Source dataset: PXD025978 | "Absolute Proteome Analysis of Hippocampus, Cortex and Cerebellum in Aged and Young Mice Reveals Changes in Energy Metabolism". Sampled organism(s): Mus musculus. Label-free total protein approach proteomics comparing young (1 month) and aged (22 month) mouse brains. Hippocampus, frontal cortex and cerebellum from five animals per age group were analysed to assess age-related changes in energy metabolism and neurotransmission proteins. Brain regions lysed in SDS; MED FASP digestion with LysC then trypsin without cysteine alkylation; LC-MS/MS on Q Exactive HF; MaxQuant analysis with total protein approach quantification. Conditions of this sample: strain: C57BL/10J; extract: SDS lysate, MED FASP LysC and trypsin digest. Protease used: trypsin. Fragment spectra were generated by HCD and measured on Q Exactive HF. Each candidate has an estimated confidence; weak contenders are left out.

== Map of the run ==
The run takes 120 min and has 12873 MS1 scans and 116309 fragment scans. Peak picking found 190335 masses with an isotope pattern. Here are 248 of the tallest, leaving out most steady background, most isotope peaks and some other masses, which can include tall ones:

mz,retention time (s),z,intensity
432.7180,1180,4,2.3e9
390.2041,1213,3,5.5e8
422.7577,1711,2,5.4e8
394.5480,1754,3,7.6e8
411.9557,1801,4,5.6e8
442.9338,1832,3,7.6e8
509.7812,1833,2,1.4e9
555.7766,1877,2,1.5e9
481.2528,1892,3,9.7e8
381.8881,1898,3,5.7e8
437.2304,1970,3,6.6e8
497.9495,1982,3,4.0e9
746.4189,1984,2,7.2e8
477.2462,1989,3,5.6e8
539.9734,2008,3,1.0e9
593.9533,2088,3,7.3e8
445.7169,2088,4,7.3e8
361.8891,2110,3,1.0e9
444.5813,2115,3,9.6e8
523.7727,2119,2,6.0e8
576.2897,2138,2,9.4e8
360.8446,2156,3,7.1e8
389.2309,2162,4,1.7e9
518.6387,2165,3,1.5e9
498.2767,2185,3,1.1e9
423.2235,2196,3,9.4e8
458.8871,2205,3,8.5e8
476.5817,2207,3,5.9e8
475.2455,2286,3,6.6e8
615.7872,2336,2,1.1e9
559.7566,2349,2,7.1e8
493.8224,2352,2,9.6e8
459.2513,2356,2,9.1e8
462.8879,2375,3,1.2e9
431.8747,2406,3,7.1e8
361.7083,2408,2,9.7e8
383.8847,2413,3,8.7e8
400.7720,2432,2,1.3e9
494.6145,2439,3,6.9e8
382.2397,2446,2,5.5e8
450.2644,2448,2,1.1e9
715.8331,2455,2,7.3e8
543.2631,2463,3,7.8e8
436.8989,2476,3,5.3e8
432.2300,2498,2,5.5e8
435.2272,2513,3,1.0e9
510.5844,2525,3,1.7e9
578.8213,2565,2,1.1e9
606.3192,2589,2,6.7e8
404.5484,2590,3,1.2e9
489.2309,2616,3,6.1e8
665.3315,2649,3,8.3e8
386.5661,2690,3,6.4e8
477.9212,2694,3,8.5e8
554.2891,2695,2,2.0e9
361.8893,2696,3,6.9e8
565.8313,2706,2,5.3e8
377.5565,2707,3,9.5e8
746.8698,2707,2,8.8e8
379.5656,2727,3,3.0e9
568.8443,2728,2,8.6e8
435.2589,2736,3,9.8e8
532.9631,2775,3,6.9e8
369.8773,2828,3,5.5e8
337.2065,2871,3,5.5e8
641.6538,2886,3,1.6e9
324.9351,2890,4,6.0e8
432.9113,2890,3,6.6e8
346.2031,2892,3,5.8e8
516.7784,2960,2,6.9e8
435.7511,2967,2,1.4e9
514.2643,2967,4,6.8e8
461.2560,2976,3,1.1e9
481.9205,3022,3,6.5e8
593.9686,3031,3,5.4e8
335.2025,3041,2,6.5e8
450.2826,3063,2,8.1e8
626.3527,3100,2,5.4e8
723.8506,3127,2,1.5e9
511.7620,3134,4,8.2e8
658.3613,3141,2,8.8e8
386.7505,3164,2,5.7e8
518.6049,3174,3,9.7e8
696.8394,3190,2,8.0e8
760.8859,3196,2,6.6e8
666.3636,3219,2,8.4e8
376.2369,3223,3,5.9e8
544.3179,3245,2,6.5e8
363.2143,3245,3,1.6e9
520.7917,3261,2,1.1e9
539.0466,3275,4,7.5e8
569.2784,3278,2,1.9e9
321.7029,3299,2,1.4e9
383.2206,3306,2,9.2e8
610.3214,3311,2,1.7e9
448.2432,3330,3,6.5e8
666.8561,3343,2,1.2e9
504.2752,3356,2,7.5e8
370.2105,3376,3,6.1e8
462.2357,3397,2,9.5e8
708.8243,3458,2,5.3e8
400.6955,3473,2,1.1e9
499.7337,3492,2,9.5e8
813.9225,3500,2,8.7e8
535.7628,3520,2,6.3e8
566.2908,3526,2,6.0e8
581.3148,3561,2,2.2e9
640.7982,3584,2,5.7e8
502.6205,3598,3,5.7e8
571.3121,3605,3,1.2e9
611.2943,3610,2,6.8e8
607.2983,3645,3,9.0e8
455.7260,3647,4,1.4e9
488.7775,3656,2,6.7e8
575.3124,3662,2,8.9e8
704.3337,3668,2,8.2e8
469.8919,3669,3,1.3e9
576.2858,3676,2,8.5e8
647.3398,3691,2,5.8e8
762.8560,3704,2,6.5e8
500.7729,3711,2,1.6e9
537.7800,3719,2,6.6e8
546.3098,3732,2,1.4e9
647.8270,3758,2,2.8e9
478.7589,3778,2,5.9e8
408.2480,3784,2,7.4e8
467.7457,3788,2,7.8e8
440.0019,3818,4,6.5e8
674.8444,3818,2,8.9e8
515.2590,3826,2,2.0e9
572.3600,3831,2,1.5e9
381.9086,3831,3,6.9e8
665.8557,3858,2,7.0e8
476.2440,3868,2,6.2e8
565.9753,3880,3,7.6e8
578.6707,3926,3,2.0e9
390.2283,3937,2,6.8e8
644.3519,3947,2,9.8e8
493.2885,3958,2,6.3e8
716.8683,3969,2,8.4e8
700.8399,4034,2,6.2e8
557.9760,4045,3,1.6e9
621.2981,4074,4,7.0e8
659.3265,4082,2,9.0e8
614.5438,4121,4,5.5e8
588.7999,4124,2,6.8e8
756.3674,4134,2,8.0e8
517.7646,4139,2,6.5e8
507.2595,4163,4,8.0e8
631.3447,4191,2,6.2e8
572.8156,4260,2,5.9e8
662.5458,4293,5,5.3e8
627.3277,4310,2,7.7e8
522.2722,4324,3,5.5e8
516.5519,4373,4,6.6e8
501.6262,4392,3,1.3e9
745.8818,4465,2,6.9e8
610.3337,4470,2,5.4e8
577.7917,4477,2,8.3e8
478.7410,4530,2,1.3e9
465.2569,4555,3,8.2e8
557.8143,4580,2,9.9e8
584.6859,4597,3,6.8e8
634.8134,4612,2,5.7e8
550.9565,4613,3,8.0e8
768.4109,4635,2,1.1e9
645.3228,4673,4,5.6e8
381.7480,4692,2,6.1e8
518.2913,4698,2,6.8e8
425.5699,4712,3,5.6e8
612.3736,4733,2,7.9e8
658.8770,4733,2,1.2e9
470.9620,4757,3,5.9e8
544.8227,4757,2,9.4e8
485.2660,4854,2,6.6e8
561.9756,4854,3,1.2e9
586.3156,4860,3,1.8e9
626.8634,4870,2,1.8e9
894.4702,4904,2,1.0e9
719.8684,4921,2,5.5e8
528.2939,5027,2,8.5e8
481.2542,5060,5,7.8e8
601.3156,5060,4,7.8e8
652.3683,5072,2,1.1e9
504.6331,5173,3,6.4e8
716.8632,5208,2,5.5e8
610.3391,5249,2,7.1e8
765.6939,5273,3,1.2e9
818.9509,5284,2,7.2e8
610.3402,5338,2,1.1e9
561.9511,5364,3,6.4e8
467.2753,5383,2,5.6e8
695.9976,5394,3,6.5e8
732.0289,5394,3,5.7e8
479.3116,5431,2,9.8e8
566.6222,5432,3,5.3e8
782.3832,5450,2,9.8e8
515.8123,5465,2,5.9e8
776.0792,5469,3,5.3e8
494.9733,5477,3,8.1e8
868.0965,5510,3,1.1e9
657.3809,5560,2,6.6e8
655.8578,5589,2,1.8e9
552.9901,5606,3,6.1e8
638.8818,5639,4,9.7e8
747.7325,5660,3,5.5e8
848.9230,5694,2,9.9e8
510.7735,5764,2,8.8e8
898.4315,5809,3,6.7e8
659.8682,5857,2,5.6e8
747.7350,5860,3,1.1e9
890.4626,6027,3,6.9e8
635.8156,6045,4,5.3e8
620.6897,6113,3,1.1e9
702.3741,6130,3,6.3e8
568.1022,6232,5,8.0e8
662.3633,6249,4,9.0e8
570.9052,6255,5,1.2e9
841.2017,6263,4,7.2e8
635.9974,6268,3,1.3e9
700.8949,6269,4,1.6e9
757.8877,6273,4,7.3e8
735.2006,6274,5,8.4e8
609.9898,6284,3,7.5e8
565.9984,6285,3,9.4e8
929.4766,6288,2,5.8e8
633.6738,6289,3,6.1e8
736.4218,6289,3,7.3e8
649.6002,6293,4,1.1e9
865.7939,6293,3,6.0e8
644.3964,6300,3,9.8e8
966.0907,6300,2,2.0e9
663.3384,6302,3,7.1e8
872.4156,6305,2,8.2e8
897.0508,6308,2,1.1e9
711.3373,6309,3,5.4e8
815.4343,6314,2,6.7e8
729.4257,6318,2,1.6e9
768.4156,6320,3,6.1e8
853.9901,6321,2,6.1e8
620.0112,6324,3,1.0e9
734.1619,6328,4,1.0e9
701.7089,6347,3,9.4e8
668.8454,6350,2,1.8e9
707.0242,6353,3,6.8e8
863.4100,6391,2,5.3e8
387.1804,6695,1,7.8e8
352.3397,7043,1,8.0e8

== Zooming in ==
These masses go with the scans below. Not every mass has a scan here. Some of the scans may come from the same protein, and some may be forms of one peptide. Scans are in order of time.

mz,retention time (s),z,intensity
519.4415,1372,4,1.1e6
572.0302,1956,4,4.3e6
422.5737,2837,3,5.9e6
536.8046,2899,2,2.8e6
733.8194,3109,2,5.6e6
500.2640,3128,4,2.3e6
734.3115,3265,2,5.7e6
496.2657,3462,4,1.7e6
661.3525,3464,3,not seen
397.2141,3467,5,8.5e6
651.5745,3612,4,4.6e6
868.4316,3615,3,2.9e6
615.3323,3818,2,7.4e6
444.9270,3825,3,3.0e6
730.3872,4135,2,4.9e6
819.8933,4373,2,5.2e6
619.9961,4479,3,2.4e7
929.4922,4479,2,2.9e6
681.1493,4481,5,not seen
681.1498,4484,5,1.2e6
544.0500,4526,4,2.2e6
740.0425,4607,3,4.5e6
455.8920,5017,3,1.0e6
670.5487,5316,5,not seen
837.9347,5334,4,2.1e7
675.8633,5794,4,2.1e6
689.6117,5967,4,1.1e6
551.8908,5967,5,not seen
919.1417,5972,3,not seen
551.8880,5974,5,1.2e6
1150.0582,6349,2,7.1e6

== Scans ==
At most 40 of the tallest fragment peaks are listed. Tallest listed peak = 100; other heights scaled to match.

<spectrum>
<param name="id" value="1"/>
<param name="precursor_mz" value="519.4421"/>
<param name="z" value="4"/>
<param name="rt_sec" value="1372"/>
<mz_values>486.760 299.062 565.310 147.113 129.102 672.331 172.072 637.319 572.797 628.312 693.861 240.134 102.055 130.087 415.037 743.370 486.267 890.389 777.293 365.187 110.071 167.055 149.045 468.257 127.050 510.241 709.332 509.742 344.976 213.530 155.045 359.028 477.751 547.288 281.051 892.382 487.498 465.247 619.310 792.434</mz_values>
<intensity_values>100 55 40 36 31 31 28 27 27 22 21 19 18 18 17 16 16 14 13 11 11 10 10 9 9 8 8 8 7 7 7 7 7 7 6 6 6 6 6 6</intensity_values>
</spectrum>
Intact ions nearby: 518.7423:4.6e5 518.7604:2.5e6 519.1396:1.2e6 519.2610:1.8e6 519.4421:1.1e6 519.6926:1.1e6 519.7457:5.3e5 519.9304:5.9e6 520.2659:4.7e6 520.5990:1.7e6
ID: unknown

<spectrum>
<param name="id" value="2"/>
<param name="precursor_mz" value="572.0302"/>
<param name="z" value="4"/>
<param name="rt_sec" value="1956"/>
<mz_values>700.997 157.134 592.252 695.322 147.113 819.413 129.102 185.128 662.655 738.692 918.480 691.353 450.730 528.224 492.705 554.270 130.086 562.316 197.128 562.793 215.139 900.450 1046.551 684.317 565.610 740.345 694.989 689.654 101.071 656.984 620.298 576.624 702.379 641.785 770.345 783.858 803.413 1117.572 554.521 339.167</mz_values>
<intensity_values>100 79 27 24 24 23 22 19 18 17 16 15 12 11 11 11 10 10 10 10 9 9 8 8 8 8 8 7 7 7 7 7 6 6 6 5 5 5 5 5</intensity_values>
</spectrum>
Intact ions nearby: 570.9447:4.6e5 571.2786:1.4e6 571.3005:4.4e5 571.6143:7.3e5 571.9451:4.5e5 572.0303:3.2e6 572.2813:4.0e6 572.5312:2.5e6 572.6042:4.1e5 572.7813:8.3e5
ID: ALDEETRSHEAQVQEMRQK
Chance of being right: 0.99
Runners-up: none in contention
Source protein: Myosin-11 (Myh11, O08638)
Fragment matches: 101.071 [imm. Q] | 129.102 [y1-H2O] | 130.086 [y1-NH3] | 147.113 [y1] | 157.134 [a2] | 185.128 [b2] | 554.270 [y18 4+] | 554.521 [y18 4+ isotope] | 562.316 [y4] | 576.624 [y14 3+] | 662.655 [y16 3+] | 684.317 [b12 2+] | 691.353 [y5] | 700.997 [y17 3+] | 738.692 [y18 3+] | 819.413 [y6] | 918.480 [y7] | 1046.551 [y8] | 1117.572 [y9]

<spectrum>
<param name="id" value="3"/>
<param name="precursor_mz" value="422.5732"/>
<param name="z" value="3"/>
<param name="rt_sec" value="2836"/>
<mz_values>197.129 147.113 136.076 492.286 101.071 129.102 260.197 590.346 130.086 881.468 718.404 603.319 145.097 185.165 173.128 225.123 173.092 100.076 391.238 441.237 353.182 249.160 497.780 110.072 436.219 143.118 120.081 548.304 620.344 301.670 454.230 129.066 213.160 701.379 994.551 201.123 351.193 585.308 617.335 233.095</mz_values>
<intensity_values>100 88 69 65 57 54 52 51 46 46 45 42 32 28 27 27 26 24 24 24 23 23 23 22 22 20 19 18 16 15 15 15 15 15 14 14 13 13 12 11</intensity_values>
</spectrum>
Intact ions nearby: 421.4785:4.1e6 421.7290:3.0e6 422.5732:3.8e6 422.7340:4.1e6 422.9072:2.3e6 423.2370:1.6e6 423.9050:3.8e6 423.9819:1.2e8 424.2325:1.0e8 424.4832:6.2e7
ID: ATVLYQGMRVK
Chance of being right: 0.99
Runners-up: none in contention
Source protein: Beta-2-glycoprotein 1 (Apoh, Q01339)
Fragment matches: 101.071 [imm. Q] | 129.102 [y1-H2O] | 130.086 [y1-NH3] | 136.076 [imm. Y] | 145.097 [a2] | 147.113 [y1] | 173.092 [b2] | 173.128 [int(TV-CO)] | 185.165 [int(VL-CO)] | 201.123 [int(TV)] | 213.160 [int(VL)] | 351.193 [y6-NH3 2+] | 441.237 [y7 2+] | 497.780 [y8 2+] | 548.304 [b5] | 590.346 [y5] | 701.379 [y6-NH3] | 718.404 [y6] | 881.468 [y7] | 994.551 [y8]

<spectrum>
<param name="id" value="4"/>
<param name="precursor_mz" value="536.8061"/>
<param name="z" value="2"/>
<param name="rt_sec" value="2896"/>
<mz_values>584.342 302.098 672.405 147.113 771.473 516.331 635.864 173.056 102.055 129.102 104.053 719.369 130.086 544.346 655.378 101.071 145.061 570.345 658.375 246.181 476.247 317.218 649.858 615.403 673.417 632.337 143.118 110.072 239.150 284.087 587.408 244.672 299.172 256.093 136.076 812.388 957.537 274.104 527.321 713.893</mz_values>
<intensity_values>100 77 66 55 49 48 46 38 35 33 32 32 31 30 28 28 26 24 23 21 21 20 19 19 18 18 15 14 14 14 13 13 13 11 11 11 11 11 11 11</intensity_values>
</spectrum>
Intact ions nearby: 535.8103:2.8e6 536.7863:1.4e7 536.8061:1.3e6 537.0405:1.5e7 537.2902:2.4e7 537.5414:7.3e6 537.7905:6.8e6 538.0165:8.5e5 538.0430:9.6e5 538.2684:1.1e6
ID: no confident match

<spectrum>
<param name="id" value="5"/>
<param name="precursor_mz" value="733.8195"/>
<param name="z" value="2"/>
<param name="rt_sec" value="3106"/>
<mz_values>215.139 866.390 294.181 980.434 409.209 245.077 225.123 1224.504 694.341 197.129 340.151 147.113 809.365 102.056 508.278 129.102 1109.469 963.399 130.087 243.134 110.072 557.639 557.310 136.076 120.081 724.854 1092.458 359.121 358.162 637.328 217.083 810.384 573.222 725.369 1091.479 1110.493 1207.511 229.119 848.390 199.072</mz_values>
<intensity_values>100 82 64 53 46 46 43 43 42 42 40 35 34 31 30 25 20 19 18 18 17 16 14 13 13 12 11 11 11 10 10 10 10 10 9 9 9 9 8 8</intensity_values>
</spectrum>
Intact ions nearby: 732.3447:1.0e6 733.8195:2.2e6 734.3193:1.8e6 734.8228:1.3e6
ID: ELDENGDGEVDFK
Chance of being right: 0.99
Runners-up: none in contention
Source protein: Protein S100 (S100a1, Q91V77)
Fragment matches: 102.056 [a1] | 120.081 [imm. F] | 129.102 [y1-H2O] | 130.087 [y1-NH3] | 147.113 [y1] | 215.139 [a2] | 217.083 [int(DE-CO)] | 225.123 [b2-H2O] | 229.119 [int(LD)] | 243.134 [b2] | 245.077 [int(DE)] | 294.181 [y2] | 340.151 [b3-H2O] | 358.162 [b3] | 359.121 [int(DEN)] | 409.209 [y3] | 508.278 [y4] | 694.341 [y6] | 809.365 [y7] | 866.390 [y8] | 963.399 [y9-NH3] | 980.434 [y9] | 1092.458 [y10-NH3] | 1109.469 [y10] | 1224.504 [y11]

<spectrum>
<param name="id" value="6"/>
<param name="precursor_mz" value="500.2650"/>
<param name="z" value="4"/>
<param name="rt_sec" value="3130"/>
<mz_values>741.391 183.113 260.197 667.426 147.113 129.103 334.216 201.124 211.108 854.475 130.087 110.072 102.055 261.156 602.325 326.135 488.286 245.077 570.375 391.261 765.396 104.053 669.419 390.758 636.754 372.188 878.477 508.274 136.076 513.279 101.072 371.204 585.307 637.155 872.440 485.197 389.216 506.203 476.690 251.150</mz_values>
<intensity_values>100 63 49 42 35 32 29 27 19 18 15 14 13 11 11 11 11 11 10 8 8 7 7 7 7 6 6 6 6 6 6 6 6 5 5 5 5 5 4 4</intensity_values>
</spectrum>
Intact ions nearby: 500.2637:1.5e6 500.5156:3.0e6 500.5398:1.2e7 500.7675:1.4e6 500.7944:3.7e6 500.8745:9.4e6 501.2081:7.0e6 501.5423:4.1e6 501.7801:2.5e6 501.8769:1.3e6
ID: M(ox)PRNNQLLHLAFREDK
Chance of being right: 0.90
Runners-up: none in contention
Source protein: Protein rogdi homolog (Rogdi, Q3TDK6)
Fragment matches: 101.072 [imm. Q] | 102.055 [imm. E] | 104.053 [imm. M] | 110.072 [imm. H] | 129.103 [y1-H2O] | 130.087 [y1-NH3] | 147.113 [y1] | 508.274 [y8 2+] | 765.396 [y6] | 878.477 [y7]

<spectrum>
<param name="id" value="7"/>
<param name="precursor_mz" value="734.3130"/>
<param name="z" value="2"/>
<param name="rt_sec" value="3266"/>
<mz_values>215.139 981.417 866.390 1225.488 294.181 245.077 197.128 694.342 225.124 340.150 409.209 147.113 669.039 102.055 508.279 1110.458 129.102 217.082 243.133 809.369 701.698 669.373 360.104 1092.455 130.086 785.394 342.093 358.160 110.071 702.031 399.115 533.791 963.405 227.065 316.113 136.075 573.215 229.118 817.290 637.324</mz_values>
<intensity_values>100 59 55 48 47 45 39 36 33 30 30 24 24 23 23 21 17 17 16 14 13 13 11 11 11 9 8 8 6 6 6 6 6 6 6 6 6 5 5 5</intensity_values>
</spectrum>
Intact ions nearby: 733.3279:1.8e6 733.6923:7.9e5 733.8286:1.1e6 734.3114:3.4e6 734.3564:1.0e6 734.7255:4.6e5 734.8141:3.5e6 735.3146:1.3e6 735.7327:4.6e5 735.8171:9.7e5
Relative to scan 5, the neutral mass is about 0.99 Da heavier. The peaks in common include that scan's b3, y1, y2, y3, y4, y6, y7 and y8. Shifted by that mass: scan 5's y9 to 981.417, y10 to 1110.458, y11 to 1225.488.
ID: ELDEN(deam)GDGEVDFK
Chance of being right: 0.99
Runners-up: none in contention
Source protein: Protein S100 (S100a1, Q91V77)
Fragment matches: 102.055 [a1] | 129.102 [y1-H2O] | 130.086 [y1-NH3] | 147.113 [y1] | 215.139 [a2] | 217.082 [int(DE-CO)] | 225.124 [b2-H2O] | 227.065 [int(DE-H2O)] | 229.118 [int(LD)] | 243.133 [b2] | 245.077 [int(DE)] | 294.181 [y2] | 340.150 [b3-H2O] | 342.093 [int(DEN(deam)-H2O)] | 358.160 [b3] | 360.104 [int(DEN(deam))] | 409.209 [y3] | 508.279 [y4] | 637.324 [y5] | 694.342 [y6] | 809.369 [y7] | 866.390 [y8] | 963.405 [y9-H2O] | 981.417 [y9] | 1092.455 [y10-H2O] | 1110.458 [y10] | 1225.488 [y11]

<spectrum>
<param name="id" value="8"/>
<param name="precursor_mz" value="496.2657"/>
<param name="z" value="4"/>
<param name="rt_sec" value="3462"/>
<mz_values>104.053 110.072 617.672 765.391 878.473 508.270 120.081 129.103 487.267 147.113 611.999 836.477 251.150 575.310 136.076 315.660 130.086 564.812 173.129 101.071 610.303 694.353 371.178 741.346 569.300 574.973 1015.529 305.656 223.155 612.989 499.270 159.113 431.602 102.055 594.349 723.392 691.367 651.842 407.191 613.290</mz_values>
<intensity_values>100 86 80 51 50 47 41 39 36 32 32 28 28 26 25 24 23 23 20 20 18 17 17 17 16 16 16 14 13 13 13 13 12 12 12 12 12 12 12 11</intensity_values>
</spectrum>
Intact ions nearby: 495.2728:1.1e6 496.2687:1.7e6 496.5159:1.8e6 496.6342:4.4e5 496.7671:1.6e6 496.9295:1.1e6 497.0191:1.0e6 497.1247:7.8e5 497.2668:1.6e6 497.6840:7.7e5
Compared with scan 6, the neutral mass is about 16.00 Da lighter. The peaks in common include that scan's y1, y6, y7 and y8 2+.
ID: MPRNNQLLHLAFREDK
Chance of being right: 0.99
Runners-up: none in contention
Source protein: Protein rogdi homolog (Rogdi, Q3TDK6)
Fragment matches: 101.071 [imm. Q] | 102.055 [imm. E] | 104.053 [imm. M] | 110.072 [imm. H] | 120.081 [imm. F] | 129.103 [y1-H2O] | 130.086 [y1-NH3] | 147.113 [y1] | 223.155 [int(LH-CO)] | 251.150 [int(LH)] | 371.178 [b6 2+] | 499.270 [y8-H2O 2+] | 508.270 [y8 2+] | 564.812 [y9 2+] | 610.303 [int(PRNNQ)] | 613.290 [b5] | 617.672 [y15 3+] | 694.353 [y5] | 723.392 [int(PRNNQL)] | 741.346 [b6] | 765.391 [y6] | 878.473 [y7] | 1015.529 [y8]

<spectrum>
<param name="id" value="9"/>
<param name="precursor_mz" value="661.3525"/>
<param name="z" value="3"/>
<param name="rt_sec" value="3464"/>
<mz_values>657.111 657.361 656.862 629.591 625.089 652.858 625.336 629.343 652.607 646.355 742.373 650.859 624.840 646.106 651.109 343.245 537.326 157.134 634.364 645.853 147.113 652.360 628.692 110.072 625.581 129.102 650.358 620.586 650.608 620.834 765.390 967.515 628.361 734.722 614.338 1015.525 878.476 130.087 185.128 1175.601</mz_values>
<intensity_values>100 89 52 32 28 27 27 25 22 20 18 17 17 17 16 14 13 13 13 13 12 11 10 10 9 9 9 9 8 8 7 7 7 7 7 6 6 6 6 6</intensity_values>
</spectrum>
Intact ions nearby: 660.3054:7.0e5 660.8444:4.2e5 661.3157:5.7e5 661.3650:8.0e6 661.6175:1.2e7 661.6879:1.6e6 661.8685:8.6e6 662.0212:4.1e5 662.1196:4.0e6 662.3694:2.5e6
The same neutral mass as scan 8, in a different charge state and at about the same time. Shared peaks include that scan's y1, y6, y7 and y8.
ID: MPRNNQLLHLAFREDK
Chance of being right: 0.90
Runners-up: none in contention
Source protein: Protein rogdi homolog (Rogdi, Q3TDK6)
Fragment matches: 110.072 [imm. H] | 129.102 [y1-H2O] | 130.087 [y1-NH3] | 147.113 [y1] | 765.390 [y6] | 878.476 [y7] | 967.515 [b8] | 1015.525 [y8]

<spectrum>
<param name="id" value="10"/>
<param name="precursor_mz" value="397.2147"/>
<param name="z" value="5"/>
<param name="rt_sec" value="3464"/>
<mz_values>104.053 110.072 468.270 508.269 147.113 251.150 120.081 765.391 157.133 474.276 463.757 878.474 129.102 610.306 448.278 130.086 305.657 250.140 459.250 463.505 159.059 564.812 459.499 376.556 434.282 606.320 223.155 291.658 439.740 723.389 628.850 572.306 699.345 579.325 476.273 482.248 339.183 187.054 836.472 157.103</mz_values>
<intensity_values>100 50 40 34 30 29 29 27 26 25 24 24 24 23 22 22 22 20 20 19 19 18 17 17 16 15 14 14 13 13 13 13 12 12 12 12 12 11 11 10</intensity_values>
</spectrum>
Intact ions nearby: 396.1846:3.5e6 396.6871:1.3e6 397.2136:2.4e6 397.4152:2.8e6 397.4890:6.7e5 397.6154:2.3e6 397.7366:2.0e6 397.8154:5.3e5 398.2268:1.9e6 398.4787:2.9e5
The same neutral mass as scan 9, in a different charge state and at about the same time. The peaks in common include scan 9's y1, y6 and y7.
ID: MPRNNQLLHLAFREDK
Chance of being right: 0.90
Runners-up: none in contention
Source protein: Protein rogdi homolog (Rogdi, Q3TDK6)
Fragment matches: 104.053 [imm. M] | 110.072 [imm. H] | 120.081 [imm. F] | 129.102 [y1-H2O] | 130.086 [y1-NH3] | 147.113 [y1] | 223.155 [int(LH-CO)] | 251.150 [int(LH)] | 339.183 [y8 3+] | 439.740 [y7 2+] | 482.248 [int(PRNN)] | 508.269 [y8 2+] | 564.812 [y9 2+] | 610.306 [int(PRNNQ)] | 723.389 [int(PRNNQL)] | 765.391 [y6] | 878.474 [y7]

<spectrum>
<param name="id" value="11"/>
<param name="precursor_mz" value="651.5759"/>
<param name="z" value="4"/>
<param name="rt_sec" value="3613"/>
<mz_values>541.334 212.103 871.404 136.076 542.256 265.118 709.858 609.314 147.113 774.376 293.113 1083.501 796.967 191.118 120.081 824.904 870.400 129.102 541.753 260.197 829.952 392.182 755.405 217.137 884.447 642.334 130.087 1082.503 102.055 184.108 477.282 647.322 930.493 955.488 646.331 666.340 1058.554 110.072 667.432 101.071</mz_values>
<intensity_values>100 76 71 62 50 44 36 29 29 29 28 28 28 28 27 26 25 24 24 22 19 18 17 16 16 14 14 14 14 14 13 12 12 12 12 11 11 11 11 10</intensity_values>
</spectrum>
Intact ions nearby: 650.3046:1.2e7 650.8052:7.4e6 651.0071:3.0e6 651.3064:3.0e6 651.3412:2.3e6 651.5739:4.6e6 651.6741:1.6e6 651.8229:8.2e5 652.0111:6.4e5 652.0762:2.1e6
ID: LQRELDEATESNEAMGREVNALK
Chance of being right: 0.90
Runners-up: none in contention
Source protein: Myosin-11 (Myh11, O08638)
Fragment matches: 101.071 [imm. Q] | 102.055 [imm. E] | 129.102 [y1-H2O] | 130.087 [y1-NH3] | 147.113 [y1] | 191.118 [b3-NH3 2+] | 260.197 [y2] | 609.314 [y11 2+] | 647.322 [prec-NH3 4+] | 666.340 [y12 2+] | 709.858 [y13 2+] | 755.405 [b6] | 774.376 [y14 2+] | 824.904 [y15 2+] | 884.447 [b7] | 955.488 [b8]

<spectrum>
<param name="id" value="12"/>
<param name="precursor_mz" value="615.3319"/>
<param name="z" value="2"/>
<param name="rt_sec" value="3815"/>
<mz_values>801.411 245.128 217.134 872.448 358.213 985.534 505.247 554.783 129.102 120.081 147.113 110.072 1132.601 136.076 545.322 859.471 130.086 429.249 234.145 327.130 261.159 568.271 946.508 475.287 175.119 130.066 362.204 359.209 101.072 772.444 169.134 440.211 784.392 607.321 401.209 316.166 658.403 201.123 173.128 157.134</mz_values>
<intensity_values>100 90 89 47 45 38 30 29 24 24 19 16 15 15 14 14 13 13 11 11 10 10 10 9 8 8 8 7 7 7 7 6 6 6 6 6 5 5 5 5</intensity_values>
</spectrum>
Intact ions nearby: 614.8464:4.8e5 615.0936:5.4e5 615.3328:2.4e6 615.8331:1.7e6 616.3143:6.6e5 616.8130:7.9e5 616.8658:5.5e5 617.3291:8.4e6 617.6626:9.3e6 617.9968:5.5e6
ID: PFLAPNDLQSK
Chance of being right: 0.99
Runners-up: none in contention
Source protein: Atlastin-1 (Atl1, Q8BH66)
Fragment matches: 101.072 [imm. Q] | 120.081 [imm. F] | 129.102 [y1-H2O] | 130.086 [y1-NH3] | 147.113 [y1] | 217.134 [a2] | 234.145 [y2] | 245.128 [b2] | 261.159 [int(FL)] | 327.130 [int(PND)] | 358.213 [b3] | 362.204 [y3] | 401.209 [y7 2+] | 429.249 [b4] | 440.211 [int(PNDL)] | 475.287 [y4] | 568.271 [int(PNDLQ)] | 801.411 [y7] | 872.448 [y8] | 985.534 [y9] | 1132.601 [y10]

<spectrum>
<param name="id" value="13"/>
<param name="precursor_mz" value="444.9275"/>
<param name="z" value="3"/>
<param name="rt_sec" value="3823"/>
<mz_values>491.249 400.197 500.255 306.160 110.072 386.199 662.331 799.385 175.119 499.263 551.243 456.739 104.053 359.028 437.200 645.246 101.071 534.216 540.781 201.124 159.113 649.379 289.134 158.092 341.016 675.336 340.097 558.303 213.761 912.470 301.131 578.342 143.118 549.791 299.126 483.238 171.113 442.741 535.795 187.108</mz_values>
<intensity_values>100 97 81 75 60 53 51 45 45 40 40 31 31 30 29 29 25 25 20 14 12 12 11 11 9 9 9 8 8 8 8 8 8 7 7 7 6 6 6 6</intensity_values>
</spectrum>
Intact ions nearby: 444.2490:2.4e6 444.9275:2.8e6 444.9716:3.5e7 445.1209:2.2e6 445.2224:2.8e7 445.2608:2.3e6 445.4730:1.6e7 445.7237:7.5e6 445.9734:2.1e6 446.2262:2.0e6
ID: EVVAVSVAGAFRK
Chance of being right: 0.60
Runners-up: something else (confidence 0.40)
Source protein: Atlastin-1 (Atl1, Q8BH66), if the peptide is right
Fragment matches: 201.124 [a2] | 578.342 [y5] | 649.379 [y6]
Probable co-eluting peptide: NRLDYHISVQNMMR, charge 4, m/z 444.97; its peaks: 175.119 [y1] | 306.160 [y2] | 437.200 [y3] | 499.263 [b4] | 551.243 [y4] | 799.385 [b6] | 912.470 [b7]

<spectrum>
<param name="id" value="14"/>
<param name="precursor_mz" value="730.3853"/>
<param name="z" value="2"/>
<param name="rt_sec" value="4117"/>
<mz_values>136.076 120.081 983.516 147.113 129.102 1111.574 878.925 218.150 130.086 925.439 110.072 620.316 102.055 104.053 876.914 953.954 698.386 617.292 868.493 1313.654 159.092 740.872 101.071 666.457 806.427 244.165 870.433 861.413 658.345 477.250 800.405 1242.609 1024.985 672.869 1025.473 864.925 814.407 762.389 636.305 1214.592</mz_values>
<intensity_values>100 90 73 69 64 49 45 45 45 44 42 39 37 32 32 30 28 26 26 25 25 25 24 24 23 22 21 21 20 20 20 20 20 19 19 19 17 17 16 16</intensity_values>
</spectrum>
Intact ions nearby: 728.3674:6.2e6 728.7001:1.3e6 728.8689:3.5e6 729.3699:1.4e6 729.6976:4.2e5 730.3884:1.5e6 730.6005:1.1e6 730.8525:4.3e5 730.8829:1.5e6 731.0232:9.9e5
ID: DVDRIVGLDQMAK
Chance of being right: 0.99
Runners-up: none in contention
Source protein: Myosin-11 (Myh11, O08638)
Fragment matches: 101.071 [imm. Q] | 104.053 [imm. M] | 129.102 [y1-H2O] | 130.086 [y1-NH3] | 147.113 [y1] | 218.150 [y2] | 477.250 [y4] | 672.869 [y12 2+] | 698.386 [b6] | 762.389 [y7] | 868.493 [b8] | 983.516 [b9] | 1111.574 [b10] | 1242.609 [b11] | 1313.654 [b12]

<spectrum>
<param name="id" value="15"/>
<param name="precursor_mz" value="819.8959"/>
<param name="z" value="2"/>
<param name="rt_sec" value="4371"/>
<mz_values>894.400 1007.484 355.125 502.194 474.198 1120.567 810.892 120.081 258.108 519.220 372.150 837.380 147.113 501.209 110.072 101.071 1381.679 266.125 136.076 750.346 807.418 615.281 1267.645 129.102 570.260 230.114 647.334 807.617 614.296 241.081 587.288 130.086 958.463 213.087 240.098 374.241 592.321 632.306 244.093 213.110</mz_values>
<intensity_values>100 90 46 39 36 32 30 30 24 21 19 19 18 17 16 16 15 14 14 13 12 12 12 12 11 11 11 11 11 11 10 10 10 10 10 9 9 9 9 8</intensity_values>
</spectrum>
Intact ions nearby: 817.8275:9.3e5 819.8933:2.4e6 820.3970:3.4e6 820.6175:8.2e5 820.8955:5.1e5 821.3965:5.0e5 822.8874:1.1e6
ID: QENFILGSCGTDQVK
Chance of being right: 0.99
Runners-up: none in contention
Source protein: Protein rogdi homolog (Rogdi, Q3TDK6)
Fragment matches: 101.071 [a1] | 120.081 [imm. F] | 129.102 [y1-H2O] | 130.086 [y1-NH3] | 147.113 [y1] | 230.114 [a2] | 240.098 [b2-H2O] | 241.081 [b2-NH3] | 244.093 [int(EN)] | 258.108 [b2] | 355.125 [b3-NH3] | 372.150 [b3] | 374.241 [y3] | 501.209 [b4-H2O] | 502.194 [b4-NH3] | 519.220 [b4] | 614.296 [b5-H2O] | 615.281 [b5-NH3] | 632.306 [b5] | 647.334 [y6] | 750.346 [y7] | 810.892 [prec-H2O 2+] | 837.380 [y8] | 894.400 [y9] | 1007.484 [y10] | 1120.567 [y11] | 1267.645 [y12] | 1381.679 [y13]

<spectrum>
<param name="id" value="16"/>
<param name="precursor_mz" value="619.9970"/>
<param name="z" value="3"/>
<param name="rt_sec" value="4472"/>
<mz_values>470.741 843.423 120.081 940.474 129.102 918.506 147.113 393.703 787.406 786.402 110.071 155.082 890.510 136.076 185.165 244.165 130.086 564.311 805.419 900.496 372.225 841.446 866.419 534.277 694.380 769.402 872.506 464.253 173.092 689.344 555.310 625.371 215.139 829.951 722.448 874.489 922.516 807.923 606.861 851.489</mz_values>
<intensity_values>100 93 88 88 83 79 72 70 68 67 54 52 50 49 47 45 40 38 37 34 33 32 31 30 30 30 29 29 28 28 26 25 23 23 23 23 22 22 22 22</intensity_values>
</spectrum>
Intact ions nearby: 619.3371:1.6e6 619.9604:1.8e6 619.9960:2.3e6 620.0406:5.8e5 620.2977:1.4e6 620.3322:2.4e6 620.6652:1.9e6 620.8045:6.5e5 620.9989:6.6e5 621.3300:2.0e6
ID: EASLRFTLPGPSTEGPAK
Chance of being right: 0.90
Runners-up: none in contention
Source protein: Protein rogdi homolog (Rogdi, Q3TDK6)
Fragment matches: 120.081 [imm. F] | 129.102 [y1-H2O] | 130.086 [y1-NH3] | 147.113 [y1] | 155.082 [int(PG)] | 173.092 [a2] | 215.139 [int(TL)] | 372.225 [y4] | 393.703 [y8 2+] | 470.741 [y10 2+] | 689.344 [y7] | 786.402 [y8] | 787.406 [b7-H2O] | 805.419 [b7] | 843.423 [y9] | 890.510 [a8] | 900.496 [b8-H2O] | 918.506 [b8] | 940.474 [y10]

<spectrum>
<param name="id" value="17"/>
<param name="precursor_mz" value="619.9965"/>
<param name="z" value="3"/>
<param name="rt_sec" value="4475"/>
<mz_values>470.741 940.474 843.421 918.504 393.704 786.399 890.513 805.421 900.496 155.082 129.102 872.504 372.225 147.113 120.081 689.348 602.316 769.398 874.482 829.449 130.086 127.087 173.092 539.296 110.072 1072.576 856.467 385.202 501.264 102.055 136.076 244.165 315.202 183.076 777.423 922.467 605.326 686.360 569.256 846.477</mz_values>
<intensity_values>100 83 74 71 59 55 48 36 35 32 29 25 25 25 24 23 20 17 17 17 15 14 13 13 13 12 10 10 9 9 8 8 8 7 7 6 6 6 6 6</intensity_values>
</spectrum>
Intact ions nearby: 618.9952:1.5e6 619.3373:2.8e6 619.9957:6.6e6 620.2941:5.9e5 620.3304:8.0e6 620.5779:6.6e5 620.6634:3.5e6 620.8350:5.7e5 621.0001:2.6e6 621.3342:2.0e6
The same precursor as scan 16 and at about the same time. Shared peaks include that scan's y1, y4, y7, y8, y8 2+, y9, y10 and y10 2+.
ID: EASLRFTLPGPSTEGPAK
Chance of being right: 0.99
Runners-up: none in contention
Source protein: Protein rogdi homolog (Rogdi, Q3TDK6)
Fragment matches: 102.055 [a1] | 120.081 [imm. F] | 127.087 [int(PG-CO)] | 129.102 [y1-H2O] | 130.086 [y1-NH3] | 147.113 [y1] | 155.082 [int(PG)] | 173.092 [a2] | 183.076 [b2-H2O] | 315.202 [y3] | 372.225 [y4] | 393.704 [y8 2+] | 470.741 [y10 2+] | 501.264 [y5] | 539.296 [b5-H2O] | 569.256 [int(PGPSTE)] | 602.316 [y6] | 686.360 [b6-H2O] | 689.348 [y7] | 777.423 [y15-NH3 2+] | 786.399 [y8] | 805.421 [b7] | 829.449 [y16 2+] | 843.421 [y9] | 890.513 [a8] | 900.496 [b8-H2O] | 918.504 [b8] | 922.467 [y10-H2O] | 940.474 [y10] | 1072.576 [b10]

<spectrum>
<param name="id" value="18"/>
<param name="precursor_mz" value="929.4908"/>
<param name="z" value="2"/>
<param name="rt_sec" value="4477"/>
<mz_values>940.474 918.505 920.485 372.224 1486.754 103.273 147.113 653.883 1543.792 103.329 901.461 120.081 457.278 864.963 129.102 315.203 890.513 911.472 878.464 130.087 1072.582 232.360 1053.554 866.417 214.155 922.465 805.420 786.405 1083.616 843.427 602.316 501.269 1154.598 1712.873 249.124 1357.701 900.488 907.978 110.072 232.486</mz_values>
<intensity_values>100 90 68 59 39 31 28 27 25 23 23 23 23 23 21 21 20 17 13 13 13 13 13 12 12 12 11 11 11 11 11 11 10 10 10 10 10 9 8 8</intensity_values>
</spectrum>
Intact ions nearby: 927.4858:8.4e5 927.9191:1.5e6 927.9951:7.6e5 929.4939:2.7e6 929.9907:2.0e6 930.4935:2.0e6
The same neutral mass as scan 17, in a different charge state and at about the same time. Shared peaks include that scan's y1, y3, y4, y5, y6, y8, y9 and y10.
ID: EASLRFTLPGPSTEGPAK
Chance of being right: 0.99
Runners-up: none in contention
Source protein: Protein rogdi homolog (Rogdi, Q3TDK6)
Fragment matches: 120.081 [imm. F] | 129.102 [y1-H2O] | 130.087 [y1-NH3] | 147.113 [y1] | 249.124 [int(FT)] | 315.203 [y3] | 372.224 [y4] | 501.269 [y5] | 602.316 [y6] | 786.405 [y8] | 805.420 [b7] | 843.427 [y9] | 864.963 [y17 2+] | 890.513 [a8] | 900.488 [b8-H2O] | 918.505 [b8] | 920.485 [prec-H2O 2+] | 922.465 [y10-H2O] | 940.474 [y10] | 1053.554 [y11] | 1072.582 [b10] | 1154.598 [y12] | 1357.701 [b13] | 1486.754 [b14] | 1543.792 [b15]

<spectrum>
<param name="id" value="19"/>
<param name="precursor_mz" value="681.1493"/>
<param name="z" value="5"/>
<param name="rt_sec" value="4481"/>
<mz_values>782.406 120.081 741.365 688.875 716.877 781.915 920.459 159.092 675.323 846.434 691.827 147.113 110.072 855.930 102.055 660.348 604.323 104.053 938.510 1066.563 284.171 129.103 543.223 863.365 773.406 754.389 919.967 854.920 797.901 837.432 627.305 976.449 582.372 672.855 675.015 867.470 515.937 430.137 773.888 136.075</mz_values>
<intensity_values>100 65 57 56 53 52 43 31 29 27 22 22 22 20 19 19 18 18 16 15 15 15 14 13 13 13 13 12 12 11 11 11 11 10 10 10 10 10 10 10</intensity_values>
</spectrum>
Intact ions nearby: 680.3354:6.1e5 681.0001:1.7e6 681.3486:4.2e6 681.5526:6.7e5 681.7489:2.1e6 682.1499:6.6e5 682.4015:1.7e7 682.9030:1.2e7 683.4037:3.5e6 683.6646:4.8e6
ID: NFRPAGGAVLHSPGAMFEWGSQRLEVSHVHK
Chance of being right: 0.90
Runners-up: none in contention
Source protein: Protein rogdi homolog (Rogdi, Q3TDK6)
Fragment matches: 102.055 [imm. E] | 104.053 [imm. M] | 110.072 [imm. H] | 120.081 [imm. F] | 129.103 [y1-H2O] | 147.113 [y1] | 159.092 [imm. W] | 284.171 [y2] | 604.323 [b12 2+] | 672.855 [b14-NH3 2+] | 688.875 [y12 2+] | 716.877 [b15 2+] | 773.888 [b16-NH3 2+] | 781.915 [y13 2+] | 782.406 [b16 2+] | 837.432 [y14-H2O 2+] | 846.434 [y14 2+] | 855.930 [b17 2+] | 919.967 [y15 2+] | 920.459 [b18 2+]

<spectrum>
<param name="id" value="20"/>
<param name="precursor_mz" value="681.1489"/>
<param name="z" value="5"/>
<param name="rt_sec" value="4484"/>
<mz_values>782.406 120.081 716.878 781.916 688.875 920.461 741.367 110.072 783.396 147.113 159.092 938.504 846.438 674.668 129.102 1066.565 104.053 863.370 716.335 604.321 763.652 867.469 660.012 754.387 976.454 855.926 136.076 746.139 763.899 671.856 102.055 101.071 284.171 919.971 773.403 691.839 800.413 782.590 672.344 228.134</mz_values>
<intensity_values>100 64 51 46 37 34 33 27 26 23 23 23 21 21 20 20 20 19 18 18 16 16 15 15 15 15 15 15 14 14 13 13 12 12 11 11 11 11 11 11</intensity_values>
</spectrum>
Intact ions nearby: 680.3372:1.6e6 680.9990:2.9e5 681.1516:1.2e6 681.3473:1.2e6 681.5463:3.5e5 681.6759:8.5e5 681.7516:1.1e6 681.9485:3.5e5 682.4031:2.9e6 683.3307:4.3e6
The same precursor as scan 19 and at about the same time. The peaks in common include that scan's b17 2+, b18 2+, y1, y2, y12 2+, y13 2+, y14 2+ and y15 2+.
ID: NFRPAGGAVLHSPGAMFEWGSQRLEVSHVHK
Chance of being right: 0.90
Runners-up: none in contention
Source protein: Protein rogdi homolog (Rogdi, Q3TDK6)
Fragment matches: 101.071 [imm. Q] | 102.055 [imm. E] | 104.053 [imm. M] | 110.072 [imm. H] | 120.081 [imm. F] | 129.102 [y1-H2O] | 147.113 [y1] | 159.092 [imm. W] | 228.134 [int(GAV)] | 284.171 [y2] | 604.321 [b12 2+] | 688.875 [y12 2+] | 716.878 [b15 2+] | 781.916 [y13 2+] | 846.438 [y14 2+] | 855.926 [b17 2+] | 919.971 [y15 2+] | 920.461 [b18 2+]

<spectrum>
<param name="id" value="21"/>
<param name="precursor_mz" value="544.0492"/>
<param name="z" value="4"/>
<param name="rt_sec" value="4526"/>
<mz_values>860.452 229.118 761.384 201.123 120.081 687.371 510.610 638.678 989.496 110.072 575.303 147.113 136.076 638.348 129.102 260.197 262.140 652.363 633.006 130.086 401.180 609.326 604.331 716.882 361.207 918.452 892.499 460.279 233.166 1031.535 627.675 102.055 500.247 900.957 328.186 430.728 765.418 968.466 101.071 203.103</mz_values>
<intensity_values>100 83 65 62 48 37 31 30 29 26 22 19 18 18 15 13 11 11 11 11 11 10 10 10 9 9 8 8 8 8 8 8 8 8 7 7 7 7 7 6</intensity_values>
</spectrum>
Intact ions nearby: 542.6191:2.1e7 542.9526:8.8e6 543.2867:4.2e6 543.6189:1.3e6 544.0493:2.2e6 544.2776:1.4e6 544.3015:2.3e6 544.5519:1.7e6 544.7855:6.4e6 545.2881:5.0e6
ID: IFFRTGVLAHLEEERDLK
Chance of being right: 0.90
Runners-up: none in contention
Source protein: Myosin-11 (Myh11, O08638)
Fragment matches: 102.055 [imm. E] | 110.072 [imm. H] | 120.081 [imm. F] | 129.102 [y1-H2O] | 130.086 [y1-NH3] | 147.113 [y1] | 233.166 [a2] | 260.197 [y2] | 401.180 [int(ERD)] | 638.348 [y16 3+] | 638.678 [y16 3+ isotope] | 687.371 [y17 3+] | 918.452 [y7] | 1031.535 [y8]
Probable co-eluting peptide: VEVWDVVDK, charge 2, m/z 544.79; its peaks: 229.118 [b2] | 262.140 [y2] | 328.186 [b3] | 361.207 [y3] | 460.279 [y4] | 575.303 [y5] | 761.384 [y6] | 860.452 [y7] | 989.496 [y8]

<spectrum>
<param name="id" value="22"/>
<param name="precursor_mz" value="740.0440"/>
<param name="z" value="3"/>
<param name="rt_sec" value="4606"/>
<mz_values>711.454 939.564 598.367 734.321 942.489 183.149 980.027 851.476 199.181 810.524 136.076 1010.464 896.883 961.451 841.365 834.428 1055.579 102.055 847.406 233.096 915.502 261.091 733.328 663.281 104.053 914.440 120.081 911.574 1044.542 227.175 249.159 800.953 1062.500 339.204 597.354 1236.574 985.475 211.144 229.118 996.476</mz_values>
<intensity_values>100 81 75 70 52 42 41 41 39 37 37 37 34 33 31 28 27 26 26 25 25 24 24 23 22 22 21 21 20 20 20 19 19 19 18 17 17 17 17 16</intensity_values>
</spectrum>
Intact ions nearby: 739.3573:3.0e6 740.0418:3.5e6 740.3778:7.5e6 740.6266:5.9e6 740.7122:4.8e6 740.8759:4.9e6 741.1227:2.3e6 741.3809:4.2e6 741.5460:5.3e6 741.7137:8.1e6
ID: LLEERVSDLTTNLAEEEEK
Chance of being right: 0.90
Runners-up: none in contention
Source protein: Myosin-11 (Myh11, O08638)
Fragment matches: 102.055 [imm. E] | 199.181 [a2] | 227.175 [b2] | 663.281 [y5] | 734.321 [y6] | 834.428 [b15-NH3 2+] | 847.406 [y7] | 942.489 [b8] | 961.451 [y8] | 996.476 [y17 2+] | 1055.579 [b9] | 1062.500 [y9]

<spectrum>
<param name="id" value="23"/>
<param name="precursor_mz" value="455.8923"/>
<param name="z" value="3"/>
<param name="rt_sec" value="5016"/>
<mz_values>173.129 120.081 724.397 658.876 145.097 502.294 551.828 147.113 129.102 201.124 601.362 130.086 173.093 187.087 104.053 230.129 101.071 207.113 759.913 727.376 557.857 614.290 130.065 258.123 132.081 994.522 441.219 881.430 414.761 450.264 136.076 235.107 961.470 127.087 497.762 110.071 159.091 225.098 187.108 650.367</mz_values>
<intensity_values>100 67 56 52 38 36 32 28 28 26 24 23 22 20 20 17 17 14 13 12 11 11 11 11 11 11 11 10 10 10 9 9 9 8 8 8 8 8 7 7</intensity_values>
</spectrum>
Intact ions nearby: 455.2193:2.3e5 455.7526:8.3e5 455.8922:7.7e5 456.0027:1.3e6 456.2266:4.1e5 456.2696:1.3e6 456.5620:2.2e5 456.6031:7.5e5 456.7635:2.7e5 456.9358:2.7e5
ID: AWNIEM(ox)LPGYR
Chance of being right: 0.90
Runners-up: none in contention
Source protein: Procollagen galactosyltransferase 2 (Colgalt2, Q6NVG7)
Fragment matches: 104.053 [imm. M] | 136.076 [imm. Y] | 159.091 [imm. W] | 230.129 [a2] | 258.123 [b2] | 441.219 [y7 2+] | 497.762 [y8 2+] | 614.290 [b5] | 881.430 [y7] | 994.522 [y8]

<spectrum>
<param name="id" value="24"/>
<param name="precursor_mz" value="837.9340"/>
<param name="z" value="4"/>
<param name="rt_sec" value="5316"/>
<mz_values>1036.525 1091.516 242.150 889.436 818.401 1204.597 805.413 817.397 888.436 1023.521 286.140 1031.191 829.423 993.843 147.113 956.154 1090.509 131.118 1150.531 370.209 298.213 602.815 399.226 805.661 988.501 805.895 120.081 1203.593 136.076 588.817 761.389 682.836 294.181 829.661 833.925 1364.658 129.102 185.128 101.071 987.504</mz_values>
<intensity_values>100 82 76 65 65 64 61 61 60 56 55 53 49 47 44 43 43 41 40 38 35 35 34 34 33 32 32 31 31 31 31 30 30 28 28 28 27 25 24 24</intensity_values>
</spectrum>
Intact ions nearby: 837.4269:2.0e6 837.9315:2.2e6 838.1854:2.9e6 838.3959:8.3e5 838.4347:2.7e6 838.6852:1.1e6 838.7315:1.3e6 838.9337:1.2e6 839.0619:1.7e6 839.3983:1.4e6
ID: LQQIQDARNHVSQAIYLLANRDESYQFK
Chance of being right: 0.90
Runners-up: none in contention
Source protein: Protein rogdi homolog (Rogdi, Q3TDK6)
Fragment matches: 101.071 [imm. Q] | 120.081 [imm. F] | 129.102 [y1-H2O] | 136.076 [imm. Y] | 147.113 [y1] | 242.150 [b2] | 294.181 [y2] | 298.213 [int(LLA)] | 370.209 [b3] | 602.815 [b10 2+] | 761.389 [y19 3+] | 956.154 [y24 3+] | 993.843 [y25 3+] | 1023.521 [y17 2+] | 1036.525 [y26 3+]

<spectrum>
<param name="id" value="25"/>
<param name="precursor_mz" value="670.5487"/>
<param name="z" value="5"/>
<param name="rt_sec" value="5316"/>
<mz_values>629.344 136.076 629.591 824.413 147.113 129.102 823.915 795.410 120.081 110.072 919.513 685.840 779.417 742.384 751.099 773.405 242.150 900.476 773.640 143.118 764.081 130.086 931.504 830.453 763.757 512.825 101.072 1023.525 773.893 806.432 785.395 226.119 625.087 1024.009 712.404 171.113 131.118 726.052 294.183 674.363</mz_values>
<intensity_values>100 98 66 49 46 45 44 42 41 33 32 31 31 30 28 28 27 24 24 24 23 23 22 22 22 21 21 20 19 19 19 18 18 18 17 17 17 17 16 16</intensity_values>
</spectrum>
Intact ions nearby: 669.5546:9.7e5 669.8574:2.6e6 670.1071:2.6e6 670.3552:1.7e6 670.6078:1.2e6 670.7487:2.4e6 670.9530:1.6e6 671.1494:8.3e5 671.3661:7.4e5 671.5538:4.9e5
Same neutral mass as scan 24, at another charge and at about the same time. The peaks in common include that scan's b2, y1, y2 and y17 2+.
ID: LQQIQDARNHVSQAIYLLANRDESYQFK
Chance of being right: 0.90
Runners-up: none in contention
Source protein: Protein rogdi homolog (Rogdi, Q3TDK6)
Fragment matches: 101.072 [imm. Q] | 110.072 [imm. H] | 120.081 [imm. F] | 129.102 [y1-H2O] | 130.086 [y1-NH3] | 136.076 [imm. Y] | 147.113 [y1] | 242.150 [b2] | 294.183 [y2] | 685.840 [y11 2+] | 742.384 [y12 2+] | 779.417 [b7-H2O] | 795.410 [b14 2+] | 823.915 [y13 2+] | 824.413 [y13 2+ isotope] | 1023.525 [y17 2+]

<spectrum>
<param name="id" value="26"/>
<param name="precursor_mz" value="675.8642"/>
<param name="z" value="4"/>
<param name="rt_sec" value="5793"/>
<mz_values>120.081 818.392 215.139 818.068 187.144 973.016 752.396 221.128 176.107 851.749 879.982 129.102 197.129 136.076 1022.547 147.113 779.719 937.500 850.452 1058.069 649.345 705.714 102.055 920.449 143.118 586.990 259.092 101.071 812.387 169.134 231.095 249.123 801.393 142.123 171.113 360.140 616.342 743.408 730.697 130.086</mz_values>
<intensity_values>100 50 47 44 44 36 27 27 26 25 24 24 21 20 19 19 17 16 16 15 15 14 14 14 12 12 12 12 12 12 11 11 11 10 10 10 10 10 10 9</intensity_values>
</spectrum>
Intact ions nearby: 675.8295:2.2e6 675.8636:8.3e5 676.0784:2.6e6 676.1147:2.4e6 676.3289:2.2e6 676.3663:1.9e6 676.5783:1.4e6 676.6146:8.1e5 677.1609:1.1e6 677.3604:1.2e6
ID: unidentified

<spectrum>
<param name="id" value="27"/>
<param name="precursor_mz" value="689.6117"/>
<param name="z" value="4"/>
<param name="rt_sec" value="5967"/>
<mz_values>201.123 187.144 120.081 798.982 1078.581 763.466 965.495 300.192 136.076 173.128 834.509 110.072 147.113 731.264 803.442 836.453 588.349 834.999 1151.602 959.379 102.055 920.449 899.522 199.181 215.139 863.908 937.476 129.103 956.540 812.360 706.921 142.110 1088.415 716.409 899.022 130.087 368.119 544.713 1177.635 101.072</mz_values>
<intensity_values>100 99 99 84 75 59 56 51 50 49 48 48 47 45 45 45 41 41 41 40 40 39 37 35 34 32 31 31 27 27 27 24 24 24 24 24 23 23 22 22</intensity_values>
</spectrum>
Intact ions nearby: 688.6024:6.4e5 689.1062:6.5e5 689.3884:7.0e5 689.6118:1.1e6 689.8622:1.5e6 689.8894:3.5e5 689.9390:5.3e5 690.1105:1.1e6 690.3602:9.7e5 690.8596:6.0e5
ID: DDHSFELDEAALNRILLSQAVRDK
Chance of being right: 0.90
Runners-up: none in contention
Source protein: Atlastin-1 (Atl1, Q8BH66)
Fragment matches: 101.072 [imm. Q] | 102.055 [imm. E] | 110.072 [imm. H] | 120.081 [imm. F] | 129.103 [y1-H2O] | 130.087 [y1-NH3] | 147.113 [y1] | 368.119 [b3] | 544.713 [b9 2+] | 588.349 [y5] | 706.921 [y12 2+] | 716.409 [y6] | 731.264 [b6] | 763.466 [y13 2+] | 798.982 [y14 2+] | 803.442 [y7] | 834.509 [y15 2+] | 863.908 [b15 2+] | 899.022 [y16 2+] | 899.522 [y16 2+ isotope] | 920.449 [b16 2+] | 956.540 [y17 2+] | 959.379 [b8] | 1088.415 [b9]
Probable co-eluting peptide: SLVLETNLDVFK, charge 2, m/z 689.39; its peaks: 201.123 [b2] | 300.192 [b3] | 836.453 [y7] | 965.495 [y8] | 1078.581 [y9]

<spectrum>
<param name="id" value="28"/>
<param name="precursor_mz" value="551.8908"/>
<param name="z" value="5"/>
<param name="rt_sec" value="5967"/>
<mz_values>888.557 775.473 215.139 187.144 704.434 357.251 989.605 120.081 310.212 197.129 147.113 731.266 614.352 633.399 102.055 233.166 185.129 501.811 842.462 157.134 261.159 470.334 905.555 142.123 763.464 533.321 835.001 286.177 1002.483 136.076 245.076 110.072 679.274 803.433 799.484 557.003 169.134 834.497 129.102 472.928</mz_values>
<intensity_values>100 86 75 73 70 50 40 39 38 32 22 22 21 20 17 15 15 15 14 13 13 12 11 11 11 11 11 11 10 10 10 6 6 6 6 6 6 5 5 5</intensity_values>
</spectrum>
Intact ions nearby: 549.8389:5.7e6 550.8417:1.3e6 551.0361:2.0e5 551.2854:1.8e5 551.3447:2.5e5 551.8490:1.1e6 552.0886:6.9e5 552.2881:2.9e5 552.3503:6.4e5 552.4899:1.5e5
The same neutral mass as scan 27, at another charge and at about the same time. The peaks in common include scan 27's b6, y1, y7, y13 2+ and y15 2+.
ID: DDHSFELDEAALNRILLSQAVRDK
Chance of being right: 0.90
Runners-up: none in contention
Source protein: Atlastin-1 (Atl1, Q8BH66)
Fragment matches: 102.055 [imm. E] | 110.072 [imm. H] | 120.081 [imm. F] | 129.102 [y1-H2O] | 147.113 [y1] | 731.266 [b6] | 763.464 [y13 2+] | 803.433 [y7] | 834.497 [y15 2+] | 835.001 [y15 2+ isotope] | 842.462 [y22 3+]
Probable co-eluting peptide: ITLAAYLPLK, charge 2, m/z 551.85; its peaks: 215.139 [b2] | 357.251 [y3] | 470.334 [y4] | 633.399 [y5] | 704.434 [y6] | 775.473 [y7] | 888.557 [y8] | 989.605 [y9]

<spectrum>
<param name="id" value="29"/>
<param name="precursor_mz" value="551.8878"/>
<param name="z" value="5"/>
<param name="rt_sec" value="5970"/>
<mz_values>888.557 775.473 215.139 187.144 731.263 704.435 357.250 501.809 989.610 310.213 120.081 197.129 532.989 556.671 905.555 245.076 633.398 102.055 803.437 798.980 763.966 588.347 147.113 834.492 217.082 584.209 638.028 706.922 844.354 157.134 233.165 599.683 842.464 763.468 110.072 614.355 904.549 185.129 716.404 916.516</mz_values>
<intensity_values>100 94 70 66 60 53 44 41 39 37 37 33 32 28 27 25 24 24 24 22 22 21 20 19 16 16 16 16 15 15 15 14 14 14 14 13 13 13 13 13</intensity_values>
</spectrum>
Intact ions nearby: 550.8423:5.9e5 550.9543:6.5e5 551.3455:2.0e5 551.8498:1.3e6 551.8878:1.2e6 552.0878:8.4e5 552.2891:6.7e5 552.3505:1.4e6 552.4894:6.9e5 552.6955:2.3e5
The same precursor as scan 28 and at about the same time. The peaks in common include that scan's b6, y1, y7, y13 2+, y15 2+ and y22 3+.
ID: DDHSFELDEAALNRILLSQAVRDK
Chance of being right: 0.99
Runners-up: none in contention
Source protein: Atlastin-1 (Atl1, Q8BH66)
Fragment matches: 102.055 [imm. E] | 110.072 [imm. H] | 120.081 [imm. F] | 147.113 [y1] | 532.989 [y14 3+] | 556.671 [y15 3+] | 584.209 [b5-H2O] | 588.347 [y5] | 599.683 [y16 3+] | 638.028 [y17 3+] | 706.922 [y12 2+] | 716.404 [y6] | 731.263 [b6] | 763.468 [y13 2+] | 763.966 [y13 2+ isotope] | 798.980 [y14 2+] | 803.437 [y7] | 834.492 [y15 2+] | 842.464 [y22 3+] | 844.354 [b7] | 916.516 [y8]
Probable co-eluting peptide: ITLAAYLPLK, charge 2, m/z 551.85; its peaks: 215.139 [b2] | 357.250 [y3] | 633.398 [y5] | 704.435 [y6] | 775.473 [y7] | 888.557 [y8] | 989.610 [y9]

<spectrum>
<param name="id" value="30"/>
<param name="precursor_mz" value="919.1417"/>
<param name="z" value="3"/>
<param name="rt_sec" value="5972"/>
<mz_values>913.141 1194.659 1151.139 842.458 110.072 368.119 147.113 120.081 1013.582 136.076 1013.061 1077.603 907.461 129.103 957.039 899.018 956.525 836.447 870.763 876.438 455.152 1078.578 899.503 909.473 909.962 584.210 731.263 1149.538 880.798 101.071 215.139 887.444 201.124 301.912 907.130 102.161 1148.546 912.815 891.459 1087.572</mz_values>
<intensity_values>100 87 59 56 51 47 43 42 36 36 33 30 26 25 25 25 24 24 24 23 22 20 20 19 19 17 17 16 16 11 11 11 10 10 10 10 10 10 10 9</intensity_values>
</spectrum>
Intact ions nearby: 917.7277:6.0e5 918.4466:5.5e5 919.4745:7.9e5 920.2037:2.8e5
The same neutral mass as scan 29, at another charge and at about the same time. Shared peaks include that scan's b6, y1 and y22 3+.
ID: DDHSFELDEAALNRILLSQAVRDK
Chance of being right: 0.90
Runners-up: none in contention
Source protein: Atlastin-1 (Atl1, Q8BH66)
Fragment matches: 101.071 [imm. Q] | 110.072 [imm. H] | 120.081 [imm. F] | 129.103 [y1-H2O] | 147.113 [y1] | 201.124 [int(LS)] | 368.119 [b3] | 455.152 [b4] | 584.210 [b5-H2O] | 731.263 [b6] | 842.458 [y22 3+] | 880.798 [y23 3+] | 899.018 [y16 2+] | 899.503 [y8-NH3] | 913.141 [prec-H2O 3+] | 956.525 [y17 2+] | 1013.061 [y18 2+] | 1077.603 [y19 2+] | 1151.139 [y20 2+] | 1194.659 [y21 2+]

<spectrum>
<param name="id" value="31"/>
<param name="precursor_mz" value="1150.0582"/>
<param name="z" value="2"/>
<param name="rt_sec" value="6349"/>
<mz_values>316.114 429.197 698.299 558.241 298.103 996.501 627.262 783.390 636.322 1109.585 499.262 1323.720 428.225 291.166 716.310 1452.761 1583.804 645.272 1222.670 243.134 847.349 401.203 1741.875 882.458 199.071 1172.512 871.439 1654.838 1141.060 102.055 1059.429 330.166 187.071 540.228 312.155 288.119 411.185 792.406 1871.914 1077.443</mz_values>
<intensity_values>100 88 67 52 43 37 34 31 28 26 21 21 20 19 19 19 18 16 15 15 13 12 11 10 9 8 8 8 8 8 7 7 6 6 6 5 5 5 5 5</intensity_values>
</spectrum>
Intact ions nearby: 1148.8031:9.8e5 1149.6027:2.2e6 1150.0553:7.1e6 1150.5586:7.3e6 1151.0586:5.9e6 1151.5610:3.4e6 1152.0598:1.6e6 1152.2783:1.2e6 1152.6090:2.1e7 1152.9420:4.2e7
ID: (ac)-GSELESAMETLINVFHAHSGK
Chance of being right: 0.99
Runners-up: none in contention
Source protein: Protein S100 (S100a1, Q91V77)
Fragment matches: 102.055 [imm. E] | 187.071 [b2] | 243.134 [int(EL)] | 288.119 [a3] | 291.166 [y3] | 298.103 [b3-H2O] | 312.155 [int(SEL-H2O)] | 316.114 [b3] | 330.166 [int(SEL)] | 401.203 [a4] | 411.185 [b4-H2O] | 428.225 [y4] | 429.197 [b4] | 499.262 [y5] | 540.228 [b5-H2O] | 558.241 [b5] | 627.262 [b6-H2O] | 636.322 [y6] | 645.272 [b6] | 698.299 [b7-H2O] | 716.310 [b7] | 783.390 [y7] | 792.406 [y14 2+] | 847.349 [b8] | 871.439 [y16 2+] | 882.458 [y8] | 996.501 [y9] | 1059.429 [b10-H2O] | 1077.443 [b10] | 1109.585 [y10] | 1141.060 [prec-H2O 2+] | 1172.512 [b11-H2O] | 1222.670 [y11] | 1323.720 [y12] | 1452.761 [y13] | 1583.804 [y14] | 1654.838 [y15] | 1741.875 [y16]

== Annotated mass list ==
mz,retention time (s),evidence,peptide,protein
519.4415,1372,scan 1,unknown,-
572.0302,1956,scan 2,ALDEETRSHEAQVQEMRQK,Myh11
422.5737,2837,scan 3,ATVLYQGMRVK,Apoh
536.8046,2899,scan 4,unknown,-
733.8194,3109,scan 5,ELDENGDGEVDFK,S100a1
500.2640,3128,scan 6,M(ox)PRNNQLLHLAFREDK,Rogdi
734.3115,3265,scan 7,ELDEN(deam)GDGEVDFK,S100a1
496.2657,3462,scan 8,MPRNNQLLHLAFREDK,Rogdi
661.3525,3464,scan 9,MPRNNQLLHLAFREDK,Rogdi
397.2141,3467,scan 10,MPRNNQLLHLAFREDK,Rogdi
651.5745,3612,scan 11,LQRELDEATESNEAMGREVNALK,Myh11
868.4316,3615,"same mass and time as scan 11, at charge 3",LQRELDEATESNEAMGREVNALK,Myh11
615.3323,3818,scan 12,PFLAPNDLQSK,Atl1
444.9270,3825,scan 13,EVVAVSVAGAFRK (uncertain),"Atl1, if the peptide is right"
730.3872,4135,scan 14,DVDRIVGLDQMAK,Myh11
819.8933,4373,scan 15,QENFILGSCGTDQVK,Rogdi
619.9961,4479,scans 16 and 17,EASLRFTLPGPSTEGPAK,Rogdi
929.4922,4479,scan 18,EASLRFTLPGPSTEGPAK,Rogdi
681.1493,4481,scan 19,NFRPAGGAVLHSPGAMFEWGSQRLEVSHVHK,Rogdi
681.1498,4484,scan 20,NFRPAGGAVLHSPGAMFEWGSQRLEVSHVHK,Rogdi
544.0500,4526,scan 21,IFFRTGVLAHLEEERDLK,Myh11
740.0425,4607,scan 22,LLEERVSDLTTNLAEEEEK,Myh11
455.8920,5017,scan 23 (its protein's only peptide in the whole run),AWNIEM(ox)LPGYR,Colgalt2 (rests on one peptide)
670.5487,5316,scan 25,LQQIQDARNHVSQAIYLLANRDESYQFK,Rogdi
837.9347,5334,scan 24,LQQIQDARNHVSQAIYLLANRDESYQFK,Rogdi
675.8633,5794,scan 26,unknown,-
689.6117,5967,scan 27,DDHSFELDEAALNRILLSQAVRDK,Atl1
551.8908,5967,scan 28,DDHSFELDEAALNRILLSQAVRDK,Atl1
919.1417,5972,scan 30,DDHSFELDEAALNRILLSQAVRDK,Atl1
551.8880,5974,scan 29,DDHSFELDEAALNRILLSQAVRDK,Atl1
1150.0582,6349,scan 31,(ac)-GSELESAMETLINVFHAHSGK,S100a1

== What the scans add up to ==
- Scans 2, 11, 14, 21 and 22: 5 peptides of Myosin-11 (Myh11, O08638). These scans cover residues 621-633, 768-785, 1003-1021, 1182-1200 and 1903-1925 of its 1972 residues.
- Scans 5, 7 and 31: 2 peptides of Protein S100 (S100a1, Q91V77). These scans cover residues 2-22 and 61-73 of its 94 residues.
- Scans 6, 8, 9, 10, 15, 16, 17, 18, 19, 20, 24 and 25: 5 peptides of Protein rogdi homolog (Rogdi, Q3TDK6). These scans cover residues 40-72, 91-106, 110-137 and 216-246 of its 287 residues.
- Scans 12, 27, 28, 29 and 30: 2 peptides of Atlastin-1 (Atl1, Q8BH66). These scans cover residues 42-65 and 380-390 of its 558 residues. Scan 13 may belong here too.